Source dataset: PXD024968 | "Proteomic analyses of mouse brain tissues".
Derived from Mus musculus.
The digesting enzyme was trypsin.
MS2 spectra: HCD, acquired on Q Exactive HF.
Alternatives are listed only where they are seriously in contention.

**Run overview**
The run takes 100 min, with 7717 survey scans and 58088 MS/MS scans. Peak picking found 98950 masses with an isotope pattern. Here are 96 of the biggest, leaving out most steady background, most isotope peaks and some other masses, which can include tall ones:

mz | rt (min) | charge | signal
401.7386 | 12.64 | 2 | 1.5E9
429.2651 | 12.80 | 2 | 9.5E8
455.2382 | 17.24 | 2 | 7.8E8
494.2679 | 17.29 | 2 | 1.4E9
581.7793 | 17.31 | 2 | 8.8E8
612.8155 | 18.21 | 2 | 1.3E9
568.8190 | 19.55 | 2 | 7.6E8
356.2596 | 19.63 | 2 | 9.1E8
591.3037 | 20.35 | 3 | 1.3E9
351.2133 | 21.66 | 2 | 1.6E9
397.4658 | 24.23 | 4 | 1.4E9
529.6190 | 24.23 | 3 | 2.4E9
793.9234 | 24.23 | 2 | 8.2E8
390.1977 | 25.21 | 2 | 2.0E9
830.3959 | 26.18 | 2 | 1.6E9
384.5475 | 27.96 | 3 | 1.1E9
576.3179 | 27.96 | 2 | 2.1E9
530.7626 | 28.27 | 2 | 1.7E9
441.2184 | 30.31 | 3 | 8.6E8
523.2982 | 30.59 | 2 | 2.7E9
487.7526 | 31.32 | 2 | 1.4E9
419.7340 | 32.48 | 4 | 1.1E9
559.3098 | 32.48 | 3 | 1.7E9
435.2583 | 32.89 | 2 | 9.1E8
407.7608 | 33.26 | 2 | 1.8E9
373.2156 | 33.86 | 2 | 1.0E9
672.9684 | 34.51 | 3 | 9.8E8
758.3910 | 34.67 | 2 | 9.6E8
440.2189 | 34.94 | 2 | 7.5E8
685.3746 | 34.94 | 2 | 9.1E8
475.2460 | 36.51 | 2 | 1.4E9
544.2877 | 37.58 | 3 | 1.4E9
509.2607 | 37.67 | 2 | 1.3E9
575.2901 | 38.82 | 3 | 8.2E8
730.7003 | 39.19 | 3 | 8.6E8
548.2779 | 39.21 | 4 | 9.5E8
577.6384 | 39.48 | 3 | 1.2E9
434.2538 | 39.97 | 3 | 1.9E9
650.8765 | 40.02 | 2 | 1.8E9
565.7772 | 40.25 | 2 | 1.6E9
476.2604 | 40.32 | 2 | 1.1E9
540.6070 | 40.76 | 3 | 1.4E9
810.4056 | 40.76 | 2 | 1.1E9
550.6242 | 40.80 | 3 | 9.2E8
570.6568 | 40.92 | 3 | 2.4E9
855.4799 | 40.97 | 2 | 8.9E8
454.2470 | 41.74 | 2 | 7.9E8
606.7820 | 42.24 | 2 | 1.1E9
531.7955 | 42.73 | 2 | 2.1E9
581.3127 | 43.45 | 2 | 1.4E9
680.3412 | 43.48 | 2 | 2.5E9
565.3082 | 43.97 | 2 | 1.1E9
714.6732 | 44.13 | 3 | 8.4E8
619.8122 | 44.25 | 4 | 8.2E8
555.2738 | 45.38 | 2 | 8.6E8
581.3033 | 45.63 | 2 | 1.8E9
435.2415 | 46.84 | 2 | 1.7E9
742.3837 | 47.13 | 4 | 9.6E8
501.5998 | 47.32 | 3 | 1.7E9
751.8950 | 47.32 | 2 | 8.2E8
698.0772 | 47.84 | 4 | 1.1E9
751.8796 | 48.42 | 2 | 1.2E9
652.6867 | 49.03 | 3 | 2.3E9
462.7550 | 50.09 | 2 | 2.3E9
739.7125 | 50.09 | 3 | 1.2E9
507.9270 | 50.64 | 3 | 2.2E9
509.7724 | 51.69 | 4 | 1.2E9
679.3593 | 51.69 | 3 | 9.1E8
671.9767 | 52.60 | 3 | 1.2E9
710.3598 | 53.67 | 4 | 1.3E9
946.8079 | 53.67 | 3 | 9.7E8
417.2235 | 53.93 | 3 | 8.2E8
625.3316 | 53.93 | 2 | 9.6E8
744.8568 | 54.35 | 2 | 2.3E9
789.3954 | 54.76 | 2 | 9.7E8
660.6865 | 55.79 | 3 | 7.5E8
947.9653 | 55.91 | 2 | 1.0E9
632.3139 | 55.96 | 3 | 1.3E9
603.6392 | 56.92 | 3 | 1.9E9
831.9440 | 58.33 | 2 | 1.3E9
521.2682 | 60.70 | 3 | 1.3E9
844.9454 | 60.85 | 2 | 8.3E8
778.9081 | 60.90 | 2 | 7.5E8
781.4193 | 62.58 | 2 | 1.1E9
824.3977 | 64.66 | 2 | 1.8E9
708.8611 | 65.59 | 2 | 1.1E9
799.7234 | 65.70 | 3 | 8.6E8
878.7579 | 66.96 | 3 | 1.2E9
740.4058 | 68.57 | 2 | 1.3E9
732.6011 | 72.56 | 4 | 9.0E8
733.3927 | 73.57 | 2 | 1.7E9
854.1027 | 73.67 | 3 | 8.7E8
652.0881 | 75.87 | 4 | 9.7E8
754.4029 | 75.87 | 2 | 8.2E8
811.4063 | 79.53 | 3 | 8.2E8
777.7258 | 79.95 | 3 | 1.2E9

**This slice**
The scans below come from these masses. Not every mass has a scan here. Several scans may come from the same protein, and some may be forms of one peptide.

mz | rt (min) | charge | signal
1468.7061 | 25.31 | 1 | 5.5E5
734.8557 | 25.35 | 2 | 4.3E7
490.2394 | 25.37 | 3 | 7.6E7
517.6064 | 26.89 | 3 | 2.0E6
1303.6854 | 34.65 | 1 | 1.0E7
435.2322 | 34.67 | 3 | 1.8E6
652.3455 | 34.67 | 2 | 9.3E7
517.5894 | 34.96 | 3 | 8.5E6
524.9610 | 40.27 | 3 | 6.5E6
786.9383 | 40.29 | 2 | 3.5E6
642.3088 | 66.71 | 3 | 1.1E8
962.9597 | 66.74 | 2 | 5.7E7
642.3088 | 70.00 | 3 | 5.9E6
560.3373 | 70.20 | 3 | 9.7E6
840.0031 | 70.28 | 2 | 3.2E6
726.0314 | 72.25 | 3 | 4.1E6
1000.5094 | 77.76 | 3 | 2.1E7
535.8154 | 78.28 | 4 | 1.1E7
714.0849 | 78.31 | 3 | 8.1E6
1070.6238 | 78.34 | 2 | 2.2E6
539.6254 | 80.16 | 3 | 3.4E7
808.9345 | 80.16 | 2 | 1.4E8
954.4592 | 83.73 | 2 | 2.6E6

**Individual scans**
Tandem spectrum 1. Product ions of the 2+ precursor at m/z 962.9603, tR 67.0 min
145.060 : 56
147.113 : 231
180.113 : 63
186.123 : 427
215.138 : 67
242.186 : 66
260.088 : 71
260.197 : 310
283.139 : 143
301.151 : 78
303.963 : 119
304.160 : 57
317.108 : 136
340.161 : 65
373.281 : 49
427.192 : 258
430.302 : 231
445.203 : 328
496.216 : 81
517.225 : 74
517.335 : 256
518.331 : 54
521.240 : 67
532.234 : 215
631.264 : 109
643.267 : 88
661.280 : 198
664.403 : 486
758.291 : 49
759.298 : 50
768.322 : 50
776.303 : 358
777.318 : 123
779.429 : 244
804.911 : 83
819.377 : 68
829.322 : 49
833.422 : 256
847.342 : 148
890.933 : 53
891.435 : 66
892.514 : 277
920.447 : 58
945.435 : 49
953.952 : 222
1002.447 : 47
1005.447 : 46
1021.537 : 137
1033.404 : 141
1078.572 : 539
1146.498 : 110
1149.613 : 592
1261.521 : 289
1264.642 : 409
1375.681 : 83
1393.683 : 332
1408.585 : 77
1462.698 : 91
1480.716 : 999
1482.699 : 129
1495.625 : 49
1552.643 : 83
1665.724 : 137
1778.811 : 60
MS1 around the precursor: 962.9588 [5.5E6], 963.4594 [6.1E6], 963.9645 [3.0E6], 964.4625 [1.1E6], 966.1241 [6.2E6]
Interpretation: SGDGKSEDAGELDFSGLLK
Certainty: secure, 99%
Marked peaks: y1 (147.11); y2 (260.20); y3 (373.28); y4 (430.30); y5 (517.34); y6 (664.40); y7 (779.43); y8 (892.51); y10 (1078.57); y11 (1149.61); y12 (1264.64); y13 (1393.68); y14 (1480.72); y15²⁺ (804.91); y16²⁺ (833.42); y17²⁺ (890.93); b2 (145.06); b3 (260.09); b4 (317.11); b5 (445.20); b6 (532.23); b7 (661.28); b8 (776.30); b9 (847.34); b11 (1033.40); b12 (1146.50); b13 (1261.52); b13²⁺ (631.26); b14 (1408.59); b15 (1495.63); b16 (1552.64); b17 (1665.72); b18 (1778.81); y2-H2O (242.19); y13-H2O (1375.68); y14-H2O (1462.70); b5-H2O (427.19); b7-H2O (643.27); b8-H2O (758.29); b9-H2O (829.32); precursor-H2O²⁺ (953.95); internal GK (186.12); internal DGK (301.15); y17²⁺+i (891.44)

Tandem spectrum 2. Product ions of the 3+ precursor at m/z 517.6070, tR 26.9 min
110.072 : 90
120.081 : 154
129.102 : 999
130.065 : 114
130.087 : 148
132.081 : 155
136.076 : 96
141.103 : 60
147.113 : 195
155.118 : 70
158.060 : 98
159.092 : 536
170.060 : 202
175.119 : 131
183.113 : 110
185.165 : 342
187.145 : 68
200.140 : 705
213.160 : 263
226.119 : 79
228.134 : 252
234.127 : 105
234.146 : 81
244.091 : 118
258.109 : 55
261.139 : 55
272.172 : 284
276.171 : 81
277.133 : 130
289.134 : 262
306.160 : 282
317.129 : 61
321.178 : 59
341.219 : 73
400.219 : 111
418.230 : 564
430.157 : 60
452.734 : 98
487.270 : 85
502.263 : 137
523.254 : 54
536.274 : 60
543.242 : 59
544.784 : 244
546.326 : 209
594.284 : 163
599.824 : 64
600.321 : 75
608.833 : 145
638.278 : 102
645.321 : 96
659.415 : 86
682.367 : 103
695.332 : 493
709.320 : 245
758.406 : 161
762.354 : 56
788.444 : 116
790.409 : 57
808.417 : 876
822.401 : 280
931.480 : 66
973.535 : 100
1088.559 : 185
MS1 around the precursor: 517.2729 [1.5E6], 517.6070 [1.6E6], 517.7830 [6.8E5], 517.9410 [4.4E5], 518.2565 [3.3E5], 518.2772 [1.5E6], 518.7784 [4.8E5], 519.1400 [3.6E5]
Interpretation: WFKN(deam)GQEIKPSSK with an M+1 precursor
Certainty: probable, 90%
Marked peaks: y1 (147.11); y2 (234.15); y3 (321.18); y4 (418.23); y5 (546.33); y6 (659.42); y7 (788.44); y9 (973.54); y9²⁺ (487.27); y10 (1088.56); y10²⁺ (544.78); y11²⁺ (608.83); y12²⁺ (682.37); b6 (762.35); y1-H2O (129.10); y1-NH3 (130.09); y4-H2O (400.22); y10-NH3²⁺ (536.27); y11-H2O²⁺ (599.82); y11-NH3²⁺ (600.32); a2 (306.16); internal N(deam)GQE (430.16); imm(F) (120.08); imm(W) (159.09)

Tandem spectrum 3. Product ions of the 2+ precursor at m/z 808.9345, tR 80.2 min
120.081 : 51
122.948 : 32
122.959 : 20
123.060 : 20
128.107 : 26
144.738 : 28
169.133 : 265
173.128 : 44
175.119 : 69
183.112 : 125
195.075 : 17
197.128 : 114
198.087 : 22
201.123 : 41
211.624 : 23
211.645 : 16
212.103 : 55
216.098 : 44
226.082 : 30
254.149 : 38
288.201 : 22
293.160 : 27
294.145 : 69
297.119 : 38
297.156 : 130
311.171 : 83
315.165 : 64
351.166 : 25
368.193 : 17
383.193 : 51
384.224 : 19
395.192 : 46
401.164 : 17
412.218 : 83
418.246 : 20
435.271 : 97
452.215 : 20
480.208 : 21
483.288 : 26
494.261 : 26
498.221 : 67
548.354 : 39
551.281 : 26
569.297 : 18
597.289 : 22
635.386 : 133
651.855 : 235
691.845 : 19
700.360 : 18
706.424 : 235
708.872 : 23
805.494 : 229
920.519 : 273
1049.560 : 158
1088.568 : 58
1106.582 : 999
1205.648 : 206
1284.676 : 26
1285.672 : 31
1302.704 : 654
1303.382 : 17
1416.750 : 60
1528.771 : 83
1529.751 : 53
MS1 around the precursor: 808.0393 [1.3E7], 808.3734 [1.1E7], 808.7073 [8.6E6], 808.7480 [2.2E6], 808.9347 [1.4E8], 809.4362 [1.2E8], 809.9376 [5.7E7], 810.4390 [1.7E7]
Interpretation: VTNPVGEDVASIFLR
Certainty: secure, 99%
Marked peaks: y1 (175.12); y2 (288.20); y3 (435.27); y4 (548.35); y5 (635.39); y6 (706.42); y7 (805.49); y8 (920.52); y9 (1049.56); y10 (1106.58); y11 (1205.65); y12 (1302.70); y12²⁺ (651.86); y13 (1416.75); y13²⁺ (708.87); b2 (201.12); b3 (315.17); b4 (412.22); y3-NH3 (418.25); y10-H2O (1088.57); y12-NH3 (1285.67); y13-NH3²⁺ (700.36); b2-H2O (183.11); b3-H2O (297.16); b4-NH3 (395.19); b5-NH3 (494.26); b6-NH3 (551.28); a2 (173.13); a4 (384.22); internal PV-CO (169.13); internal PV (197.13); internal TN-H2O (198.09); internal NP (212.10); internal TN (216.10); internal PVG (254.15); internal NPV (311.17); internal NPVG (368.19); internal PVGE (383.19); internal VGED (401.16); internal PVGED (498.22); internal PVGEDV (597.29); imm(F) (120.08)

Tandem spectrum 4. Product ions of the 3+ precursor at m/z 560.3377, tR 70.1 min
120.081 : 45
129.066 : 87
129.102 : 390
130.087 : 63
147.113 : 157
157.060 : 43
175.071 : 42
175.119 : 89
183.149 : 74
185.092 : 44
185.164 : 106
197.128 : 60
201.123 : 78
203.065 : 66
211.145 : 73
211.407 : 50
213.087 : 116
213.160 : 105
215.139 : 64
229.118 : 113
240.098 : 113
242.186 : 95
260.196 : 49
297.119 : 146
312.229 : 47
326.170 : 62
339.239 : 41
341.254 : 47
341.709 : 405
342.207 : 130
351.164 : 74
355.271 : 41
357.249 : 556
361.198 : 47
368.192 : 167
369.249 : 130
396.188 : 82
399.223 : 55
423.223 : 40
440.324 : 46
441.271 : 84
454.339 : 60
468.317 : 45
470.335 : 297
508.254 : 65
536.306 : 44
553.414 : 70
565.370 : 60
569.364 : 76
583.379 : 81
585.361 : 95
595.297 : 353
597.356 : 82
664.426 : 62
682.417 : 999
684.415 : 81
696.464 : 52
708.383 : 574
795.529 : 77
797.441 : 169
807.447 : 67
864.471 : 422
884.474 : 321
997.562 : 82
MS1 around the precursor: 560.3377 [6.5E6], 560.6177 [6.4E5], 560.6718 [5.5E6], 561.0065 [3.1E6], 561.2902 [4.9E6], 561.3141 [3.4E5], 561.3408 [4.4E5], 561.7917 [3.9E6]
Interpretation: IKLVVEISDPDLPLK
Certainty: secure, 99%
Marked peaks: y1 (147.11); y2 (260.20); y3 (357.25); y4 (470.34); y5 (585.36); y6 (682.42); y6²⁺ (341.71); y7 (797.44); y7²⁺ (399.22); y8 (884.47); y9 (997.56); b2 (242.19); b3 (355.27); b4 (454.34); b7 (795.53); y1-H2O (129.10); y1-NH3 (130.09); y3-H2O (339.24); internal SD-CO (175.07); internal LP-CO (183.15); internal DP-CO (185.09); internal LV-CO (185.16); internal IS (201.12); internal SD (203.07); internal LP (211.15); internal DP (213.09); internal LV (213.16); internal VE (229.12); internal LVV (312.23); internal PDL (326.17); internal KLV (341.25); internal PDLP (423.22); internal KLVV (440.32); internal LVVE (441.27); internal PDLPL (536.31)

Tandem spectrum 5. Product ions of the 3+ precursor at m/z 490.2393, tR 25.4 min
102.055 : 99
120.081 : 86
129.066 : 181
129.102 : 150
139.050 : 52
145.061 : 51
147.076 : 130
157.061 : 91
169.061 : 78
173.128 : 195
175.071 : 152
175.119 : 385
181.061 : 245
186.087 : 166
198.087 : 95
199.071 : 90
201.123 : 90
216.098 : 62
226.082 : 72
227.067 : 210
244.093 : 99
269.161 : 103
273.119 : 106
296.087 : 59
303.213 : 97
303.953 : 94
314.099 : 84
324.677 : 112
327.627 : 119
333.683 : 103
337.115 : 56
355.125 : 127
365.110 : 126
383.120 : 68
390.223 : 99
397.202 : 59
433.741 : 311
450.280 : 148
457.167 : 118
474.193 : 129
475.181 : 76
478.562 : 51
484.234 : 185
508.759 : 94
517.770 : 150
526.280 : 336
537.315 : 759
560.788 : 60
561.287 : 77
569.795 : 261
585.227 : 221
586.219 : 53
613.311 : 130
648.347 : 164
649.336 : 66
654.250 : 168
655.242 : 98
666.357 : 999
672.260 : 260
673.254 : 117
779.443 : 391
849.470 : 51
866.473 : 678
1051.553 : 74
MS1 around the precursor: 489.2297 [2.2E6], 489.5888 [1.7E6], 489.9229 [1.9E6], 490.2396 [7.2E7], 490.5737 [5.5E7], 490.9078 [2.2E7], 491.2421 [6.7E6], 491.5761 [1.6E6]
Interpretation: QDSSGQSLESFKR
Certainty: secure, 99%
Marked peaks: y1 (175.12); y2 (303.21); y3 (450.28); y4 (537.32); y4²⁺ (269.16); y5 (666.36); y5²⁺ (333.68); y6 (779.44); y6²⁺ (390.22); y7 (866.47); y7²⁺ (433.74); y9 (1051.55); y9²⁺ (526.28); y10²⁺ (569.80); y11²⁺ (613.31); b2 (244.09); b5 (475.18); y5-H2O (648.35); y5-NH3 (649.34); y5-H2O²⁺ (324.68); y9-NH3²⁺ (517.77); y10-H2O²⁺ (560.79); y10-NH3²⁺ (561.29); b2-H2O (226.08); b2-NH3 (227.07); b3-NH3 (314.10); b5-H2O (457.17); b6-H2O (585.23); b7-H2O (672.26); a2 (216.10); precursor-H2O³⁺ (484.23); internal SG (145.06); internal SS-CO (147.08); internal SS-H2O (157.06); internal SL-CO (173.13); internal SS (175.07); internal GQ (186.09); internal SL (201.12); internal SGQ (273.12); imm(E) (102.06); imm(F) (120.08)

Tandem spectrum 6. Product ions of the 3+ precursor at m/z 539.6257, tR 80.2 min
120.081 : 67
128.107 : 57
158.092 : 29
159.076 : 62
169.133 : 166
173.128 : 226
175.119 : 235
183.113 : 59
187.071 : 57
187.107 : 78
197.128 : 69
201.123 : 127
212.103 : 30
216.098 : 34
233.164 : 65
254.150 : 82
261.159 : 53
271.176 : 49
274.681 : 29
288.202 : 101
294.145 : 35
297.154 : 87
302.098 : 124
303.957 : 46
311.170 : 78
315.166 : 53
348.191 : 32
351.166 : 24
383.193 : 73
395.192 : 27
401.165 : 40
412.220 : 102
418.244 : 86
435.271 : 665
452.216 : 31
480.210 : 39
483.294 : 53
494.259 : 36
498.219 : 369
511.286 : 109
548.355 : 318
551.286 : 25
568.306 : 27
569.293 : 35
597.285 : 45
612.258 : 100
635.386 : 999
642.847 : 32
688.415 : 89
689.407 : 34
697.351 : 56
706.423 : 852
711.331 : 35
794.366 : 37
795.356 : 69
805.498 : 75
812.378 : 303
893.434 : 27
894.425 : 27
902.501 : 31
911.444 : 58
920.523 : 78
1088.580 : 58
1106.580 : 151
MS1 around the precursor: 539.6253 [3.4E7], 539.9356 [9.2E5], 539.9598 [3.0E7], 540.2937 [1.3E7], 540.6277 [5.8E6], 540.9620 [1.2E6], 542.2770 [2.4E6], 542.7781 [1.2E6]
Same neutral mass as scan 3, in a different charge state and at about the same time. Recurring here: scan 3's y2, y3, y4, y5, y6, y7, y8 and y10.
Interpretation: VTNPVGEDVASIFLR
Certainty: secure, 99%
Marked peaks: y1 (175.12); y2 (288.20); y3 (435.27); y4 (548.36); y4²⁺ (274.68); y5 (635.39); y6 (706.42); y7 (805.50); y8 (920.52); y10 (1106.58); b2 (201.12); b3 (315.17); b4 (412.22); b5 (511.29); b6 (568.31); b7 (697.35); b8 (812.38); b9 (911.44); y1-NH3 (158.09); y2-NH3 (271.18); y3-NH3 (418.24); y6-H2O (688.42); y8-H2O (902.50); y10-H2O (1088.58); y12-H2O²⁺ (642.85); b2-H2O (183.11); b3-H2O (297.15); b4-NH3 (395.19); b5-NH3 (494.26); b6-NH3 (551.29); b8-H2O (794.37); b8-NH3 (795.36); b9-H2O (893.43); b9-NH3 (894.43); a2 (173.13); a5 (483.29); internal AS (159.08); internal PV-CO (169.13); internal GE (187.07); internal PV (197.13); internal NP (212.10); internal TN (216.10); internal IF-CO (233.16); internal PVG (254.15); internal IF (261.16); internal GED (302.10); internal NPV (311.17); internal SIF (348.19); internal PVGE (383.19); internal VGED (401.17); internal PVGED (498.22); internal PVGEDV (597.29); imm(F) (120.08)

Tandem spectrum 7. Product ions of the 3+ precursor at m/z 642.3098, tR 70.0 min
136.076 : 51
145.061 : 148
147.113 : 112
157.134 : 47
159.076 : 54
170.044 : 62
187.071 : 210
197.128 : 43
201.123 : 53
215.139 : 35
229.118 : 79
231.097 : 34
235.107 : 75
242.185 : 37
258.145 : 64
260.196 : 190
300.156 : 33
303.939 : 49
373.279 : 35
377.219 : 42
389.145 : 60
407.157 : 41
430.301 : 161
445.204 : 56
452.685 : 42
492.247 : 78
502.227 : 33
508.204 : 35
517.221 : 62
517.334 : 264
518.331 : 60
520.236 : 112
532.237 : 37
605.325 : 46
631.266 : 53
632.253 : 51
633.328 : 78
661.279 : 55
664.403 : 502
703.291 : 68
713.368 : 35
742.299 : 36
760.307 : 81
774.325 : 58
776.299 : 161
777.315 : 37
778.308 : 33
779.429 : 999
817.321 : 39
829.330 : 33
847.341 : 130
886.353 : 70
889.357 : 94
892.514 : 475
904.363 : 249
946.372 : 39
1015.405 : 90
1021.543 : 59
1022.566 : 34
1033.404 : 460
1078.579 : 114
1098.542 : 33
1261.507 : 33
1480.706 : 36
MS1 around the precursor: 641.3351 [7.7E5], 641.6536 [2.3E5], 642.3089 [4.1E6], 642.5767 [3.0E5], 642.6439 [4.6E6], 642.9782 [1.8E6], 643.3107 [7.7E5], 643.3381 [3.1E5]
Same neutral mass as scan 1, in a different charge state, but 3 min later. Recurring here: that scan's y3, y4, y5, y6, y7, y8, y10 and y14.
Interpretation: SGDGKSEDAGELDFSGLLK
Certainty: secure, 99%
Marked peaks: y1 (147.11); y2 (260.20); y3 (373.28); y4 (430.30); y5 (517.33); y6 (664.40); y7 (779.43); y8 (892.51); y10 (1078.58); y14 (1480.71); b2 (145.06); b5 (445.20); b6 (532.24); b7 (661.28); b8 (776.30); b9 (847.34); b10 (904.36); b10²⁺ (452.69); b11 (1033.40); b13 (1261.51); b13²⁺ (631.27); y2-H2O (242.19); b9-H2O (829.33); b10-H2O (886.35); b11-H2O (1015.41); b11-H2O²⁺ (508.20); internal DA-CO (159.08); internal DA (187.07); internal LD-CO (201.12); internal LD (229.12); internal FS (235.11); internal SGL (258.15); internal GEL (300.16); internal DFSG (407.16)

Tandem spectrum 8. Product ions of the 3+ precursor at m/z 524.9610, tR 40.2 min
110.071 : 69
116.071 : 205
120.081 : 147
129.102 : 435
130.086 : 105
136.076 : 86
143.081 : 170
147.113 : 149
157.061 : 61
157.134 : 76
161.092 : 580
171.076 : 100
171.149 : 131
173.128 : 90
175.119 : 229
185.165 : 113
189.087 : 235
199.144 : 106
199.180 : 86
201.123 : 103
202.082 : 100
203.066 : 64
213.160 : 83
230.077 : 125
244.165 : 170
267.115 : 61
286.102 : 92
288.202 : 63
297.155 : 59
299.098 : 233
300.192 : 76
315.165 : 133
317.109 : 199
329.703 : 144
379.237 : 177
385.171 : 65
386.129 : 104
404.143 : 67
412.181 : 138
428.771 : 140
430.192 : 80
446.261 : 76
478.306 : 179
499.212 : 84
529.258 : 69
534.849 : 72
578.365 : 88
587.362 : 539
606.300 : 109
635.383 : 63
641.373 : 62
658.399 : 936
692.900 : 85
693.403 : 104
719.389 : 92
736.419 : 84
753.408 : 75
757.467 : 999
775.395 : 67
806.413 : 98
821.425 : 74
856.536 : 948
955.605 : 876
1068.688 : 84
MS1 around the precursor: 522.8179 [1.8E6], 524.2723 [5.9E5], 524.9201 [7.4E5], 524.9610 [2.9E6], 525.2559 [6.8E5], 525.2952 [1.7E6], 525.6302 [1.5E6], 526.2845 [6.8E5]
Interpretation: TSDNSIVVVAGNKLR
Certainty: secure, 99%
Marked peaks: y1 (175.12); y2 (288.20); y5 (587.36); y6 (658.40); y6²⁺ (329.70); y7 (757.47); y7²⁺ (379.24); y8 (856.54); y8²⁺ (428.77); y9 (955.61); y9²⁺ (478.31); y10 (1068.69); y10²⁺ (534.85); y11²⁺ (578.37); y12²⁺ (635.38); y13²⁺ (692.90); y14²⁺ (736.42); b2 (189.09); y6-NH3 (641.37); b2-H2O (171.08); b3-H2O (286.10); a2 (161.09); internal VV-CO (171.15); internal SI-CO (173.13); internal IV-CO (185.17); internal VV (199.14); internal SI (201.12); internal NS (202.08); internal SD (203.07); internal IV (213.16); internal DN (230.08); internal NSI-H2O (297.16); internal SDN-H2O (299.10); internal SIV (300.19); internal NSI (315.17); internal SDN (317.11); internal SDNS (404.14); internal DNSI (430.19); y13²⁺+i (693.40)

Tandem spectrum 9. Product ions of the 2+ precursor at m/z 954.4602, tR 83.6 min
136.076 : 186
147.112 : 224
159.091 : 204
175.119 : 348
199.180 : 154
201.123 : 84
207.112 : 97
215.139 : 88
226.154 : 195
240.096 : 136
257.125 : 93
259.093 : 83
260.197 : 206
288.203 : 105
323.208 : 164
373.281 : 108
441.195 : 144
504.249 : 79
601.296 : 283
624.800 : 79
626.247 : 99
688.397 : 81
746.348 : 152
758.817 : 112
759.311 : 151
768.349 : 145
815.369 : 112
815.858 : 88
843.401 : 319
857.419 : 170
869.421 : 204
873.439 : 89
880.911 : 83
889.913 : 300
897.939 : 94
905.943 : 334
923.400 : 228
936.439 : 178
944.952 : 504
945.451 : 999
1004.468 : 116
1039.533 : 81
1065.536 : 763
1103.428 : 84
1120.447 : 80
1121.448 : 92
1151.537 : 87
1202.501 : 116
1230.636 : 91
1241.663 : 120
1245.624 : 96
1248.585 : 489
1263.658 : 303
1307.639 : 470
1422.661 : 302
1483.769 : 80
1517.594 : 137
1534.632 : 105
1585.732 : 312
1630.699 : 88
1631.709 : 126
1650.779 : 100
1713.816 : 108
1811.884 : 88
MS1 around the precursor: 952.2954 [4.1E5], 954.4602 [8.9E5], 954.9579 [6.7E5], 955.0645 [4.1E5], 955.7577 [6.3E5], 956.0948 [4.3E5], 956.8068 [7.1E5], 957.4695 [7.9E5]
Interpretation: PPKYDGGQPVTGYLMER
Certainty: probable, 90%
Marked peaks: y1 (175.12); y7 (869.42); y9 (1065.54); y12 (1307.64); y13 (1422.66); y14 (1585.73); y15 (1713.82); y15²⁺ (857.42); y16²⁺ (905.94); b3 (323.21); b5 (601.30); b8 (843.40); b10 (1039.53); precursor-H2O²⁺ (945.45); internal VT (201.12); internal PK (226.15); imm(Y) (136.08)

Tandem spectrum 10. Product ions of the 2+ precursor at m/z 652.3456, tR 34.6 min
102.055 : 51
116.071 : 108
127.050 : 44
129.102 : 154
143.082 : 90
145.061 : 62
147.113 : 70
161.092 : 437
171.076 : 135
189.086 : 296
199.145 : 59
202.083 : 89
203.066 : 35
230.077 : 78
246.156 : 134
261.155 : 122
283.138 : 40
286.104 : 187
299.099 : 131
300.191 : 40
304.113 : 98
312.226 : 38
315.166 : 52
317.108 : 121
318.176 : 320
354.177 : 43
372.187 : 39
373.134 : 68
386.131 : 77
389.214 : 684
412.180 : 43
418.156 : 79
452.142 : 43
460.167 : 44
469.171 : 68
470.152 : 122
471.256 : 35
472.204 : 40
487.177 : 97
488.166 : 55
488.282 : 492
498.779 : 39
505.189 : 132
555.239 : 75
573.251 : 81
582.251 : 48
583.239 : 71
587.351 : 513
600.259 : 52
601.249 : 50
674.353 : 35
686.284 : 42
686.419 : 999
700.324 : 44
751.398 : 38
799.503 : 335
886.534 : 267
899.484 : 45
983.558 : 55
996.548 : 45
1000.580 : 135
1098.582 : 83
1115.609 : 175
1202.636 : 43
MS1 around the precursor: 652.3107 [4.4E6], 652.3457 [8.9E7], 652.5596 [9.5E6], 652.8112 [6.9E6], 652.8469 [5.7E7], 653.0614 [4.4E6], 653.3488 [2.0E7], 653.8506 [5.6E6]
Against scan 8, this peptide measures about 269.18 Da lighter. Shared peaks include scan 8's b2. Shifted by that mass: that scan's y5 to 318.18 (y3 here), y6 to 389.21 (y4 here), y7 to 488.28 (y5 here), y8 to 587.35 (y6 here), y9 to 686.42 (y7 here).
Interpretation: TSDNSIVVVAGNK
Certainty: secure, 99%
Marked peaks: y1 (147.11); y2 (261.16); y3 (318.18); y4 (389.21); y5 (488.28); y6 (587.35); y7 (686.42); y8 (799.50); y9 (886.53); y10 (1000.58); y11 (1115.61); y12 (1202.64); b2 (189.09); b3 (304.11); b4 (418.16); b5 (505.19); y1-H2O (129.10); y4-NH3 (372.19); y5-NH3 (471.26); y10-NH3 (983.56); y11-NH3 (1098.58); b2-H2O (171.08); b3-H2O (286.10); b5-H2O (487.18); b5-NH3 (488.17); b6-H2O (600.26); b6-NH3 (601.25); a2 (161.09); internal VV (199.15); internal NS (202.08); internal SD (203.07); internal DN (230.08); internal SDN-H2O (299.10); internal SIV (300.19); internal IVV (312.23); internal NSI (315.17); internal SDN (317.11)

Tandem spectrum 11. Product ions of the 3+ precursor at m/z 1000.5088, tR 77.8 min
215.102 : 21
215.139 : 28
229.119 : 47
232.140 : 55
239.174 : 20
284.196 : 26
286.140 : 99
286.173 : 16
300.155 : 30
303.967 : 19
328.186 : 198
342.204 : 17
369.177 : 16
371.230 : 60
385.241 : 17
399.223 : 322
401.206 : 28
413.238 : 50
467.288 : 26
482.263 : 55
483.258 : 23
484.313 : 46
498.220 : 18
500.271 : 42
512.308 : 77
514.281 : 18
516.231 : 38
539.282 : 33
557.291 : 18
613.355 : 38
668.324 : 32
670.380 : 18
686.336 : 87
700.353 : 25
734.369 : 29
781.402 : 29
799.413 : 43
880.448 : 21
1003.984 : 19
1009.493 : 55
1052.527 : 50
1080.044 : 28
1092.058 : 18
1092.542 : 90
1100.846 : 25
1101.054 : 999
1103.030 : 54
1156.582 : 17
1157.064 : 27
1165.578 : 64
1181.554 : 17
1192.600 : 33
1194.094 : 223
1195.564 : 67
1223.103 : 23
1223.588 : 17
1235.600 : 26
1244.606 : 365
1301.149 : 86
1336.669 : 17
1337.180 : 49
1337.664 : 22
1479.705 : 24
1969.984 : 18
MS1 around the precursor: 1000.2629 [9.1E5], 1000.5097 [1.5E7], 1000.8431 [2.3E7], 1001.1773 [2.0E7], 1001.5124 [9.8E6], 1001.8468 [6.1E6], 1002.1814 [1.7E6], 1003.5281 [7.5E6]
Interpretation: LDVAITGEPPPTATWLRGDEVFTATEGR
Certainty: secure, 99%
Marked peaks: y2 (232.14); y8 (880.45); y9 (1009.49); y11 (1181.55); y12 (1337.66); y18²⁺ (1003.98); y19²⁺ (1052.53); y20²⁺ (1101.05); y21²⁺ (1165.58); y22²⁺ (1194.09); y23²⁺ (1244.61); y24²⁺ (1301.15); y25²⁺ (1336.67); b2 (229.12); b3 (328.19); b4 (399.22); b5 (512.31); b6 (613.36); b7 (670.38); b8 (799.41); y20-H2O²⁺ (1092.06); y20-NH3²⁺ (1092.54); y21-H2O²⁺ (1156.58); y21-NH3²⁺ (1157.06); y23-H2O²⁺ (1235.60); b8-H2O (781.40); a4 (371.23); a5 (484.31); internal DV (215.10); internal IT (215.14); internal VAI (284.20); internal DVA (286.14); internal AIT (286.17); internal ITGE (401.21); y25²⁺+i (1337.18)

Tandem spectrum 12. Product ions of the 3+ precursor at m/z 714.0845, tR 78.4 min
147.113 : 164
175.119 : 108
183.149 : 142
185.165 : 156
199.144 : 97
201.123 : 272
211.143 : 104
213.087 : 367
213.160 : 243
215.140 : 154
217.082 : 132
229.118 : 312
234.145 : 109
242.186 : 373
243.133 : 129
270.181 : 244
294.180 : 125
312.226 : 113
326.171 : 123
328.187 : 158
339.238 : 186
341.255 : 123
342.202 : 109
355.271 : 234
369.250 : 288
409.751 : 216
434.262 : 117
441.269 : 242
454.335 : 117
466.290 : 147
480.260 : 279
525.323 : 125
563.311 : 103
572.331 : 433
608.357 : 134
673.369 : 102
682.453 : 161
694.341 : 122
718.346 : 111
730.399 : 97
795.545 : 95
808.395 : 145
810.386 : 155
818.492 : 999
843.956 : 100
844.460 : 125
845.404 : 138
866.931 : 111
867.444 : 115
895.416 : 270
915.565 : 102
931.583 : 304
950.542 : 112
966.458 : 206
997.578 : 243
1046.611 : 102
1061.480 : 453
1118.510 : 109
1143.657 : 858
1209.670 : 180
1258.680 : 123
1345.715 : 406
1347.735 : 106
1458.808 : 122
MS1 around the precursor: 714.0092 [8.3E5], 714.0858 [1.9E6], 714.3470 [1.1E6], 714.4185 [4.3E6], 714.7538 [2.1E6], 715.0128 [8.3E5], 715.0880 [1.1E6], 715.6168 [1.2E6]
Relative to scan 4, the neutral mass is about 461.24 Da heavier. Shared peaks include that scan's b2, b3, b4, b7 and y1. Shifted by that mass, divided by the ion's charge: scan 4's y3 to 818.49 (y6 here), y4 to 931.58 (y7 here), y5 to 1046.61 (y8 here), y6 to 1143.66 (y9 here), y6²⁺ to 572.33 (y9²⁺ here).
Interpretation: IKLVVEISDPDLPLKWFK
Certainty: secure, 99%
Marked peaks: y1 (147.11); y2 (294.18); y3 (480.26); y4 (608.36); y6 (818.49); y6²⁺ (409.75); y7 (931.58); y7²⁺ (466.29); y8 (1046.61); y9 (1143.66); y9²⁺ (572.33); y10 (1258.68); y11 (1345.72); y11²⁺ (673.37); y12 (1458.81); y14²⁺ (843.96); b2 (242.19); b3 (355.27); b4 (454.34); b6 (682.45); b7 (795.55); b9 (997.58); b11 (1209.67); internal LP-CO (183.15); internal LV-CO (185.17); internal VV (199.14); internal IS (201.12); internal LP (211.14); internal DP (213.09); internal LV (213.16); internal EI-CO (215.14); internal VE (229.12); internal EI (243.13); internal LVV (312.23); internal PDL (326.17); internal VVE (328.19); internal PLK (339.24); internal KLV (341.26); internal VEI (342.20); internal LVVE (441.27); y14²⁺+i (844.46)

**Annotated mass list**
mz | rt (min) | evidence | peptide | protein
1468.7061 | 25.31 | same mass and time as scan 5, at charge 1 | QDSSGQSLESFKR | Mybpc2
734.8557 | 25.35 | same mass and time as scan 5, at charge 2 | QDSSGQSLESFKR | Mybpc2
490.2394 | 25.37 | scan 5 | QDSSGQSLESFKR | Mybpc2
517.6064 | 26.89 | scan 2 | WFKN(deam)GQEIKPSSK with an M+1 precursor | Mybpc2
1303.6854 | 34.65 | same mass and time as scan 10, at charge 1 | TSDNSIVVVAGNK | Mybpc2
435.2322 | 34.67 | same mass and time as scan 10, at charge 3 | TSDNSIVVVAGNK | Mybpc2
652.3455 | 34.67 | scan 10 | TSDNSIVVVAGNK | Mybpc2
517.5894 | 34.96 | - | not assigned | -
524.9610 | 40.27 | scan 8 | TSDNSIVVVAGNKLR | Mybpc2
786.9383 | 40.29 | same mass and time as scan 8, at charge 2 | TSDNSIVVVAGNKLR | Mybpc2
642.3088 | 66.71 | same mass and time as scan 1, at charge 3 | SGDGKSEDAGELDFSGLLK | Mybpc2
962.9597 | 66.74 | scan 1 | SGDGKSEDAGELDFSGLLK | Mybpc2
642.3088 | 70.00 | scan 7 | SGDGKSEDAGELDFSGLLK | Mybpc2
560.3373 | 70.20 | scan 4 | IKLVVEISDPDLPLK | Mybpc2
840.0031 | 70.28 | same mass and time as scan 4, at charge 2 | IKLVVEISDPDLPLK | Mybpc2
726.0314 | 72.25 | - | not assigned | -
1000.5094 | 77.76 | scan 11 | LDVAITGEPPPTATWLRGDEVFTATEGR | Mybpc2
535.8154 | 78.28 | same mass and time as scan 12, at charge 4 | IKLVVEISDPDLPLKWFK | Mybpc2
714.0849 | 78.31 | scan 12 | IKLVVEISDPDLPLKWFK | Mybpc2
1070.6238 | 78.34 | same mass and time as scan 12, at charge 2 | IKLVVEISDPDLPLKWFK | Mybpc2
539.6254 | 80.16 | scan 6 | VTNPVGEDVASIFLR | Mybpc2
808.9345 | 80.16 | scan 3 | VTNPVGEDVASIFLR | Mybpc2
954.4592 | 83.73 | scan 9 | PPKYDGGQPVTGYLMER | Mybpc2

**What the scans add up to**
- Scans 1, 2, 3, 4, 5, 6, 7, 8, 9, 10, 11 and 12: 10 peptides of Myosin-binding protein C, fast-type (Mybpc2, Q5XKE0). These scans cover residues 154-185, 269-296, 544-586, 615-629 and 656-672 of its 1136 residues.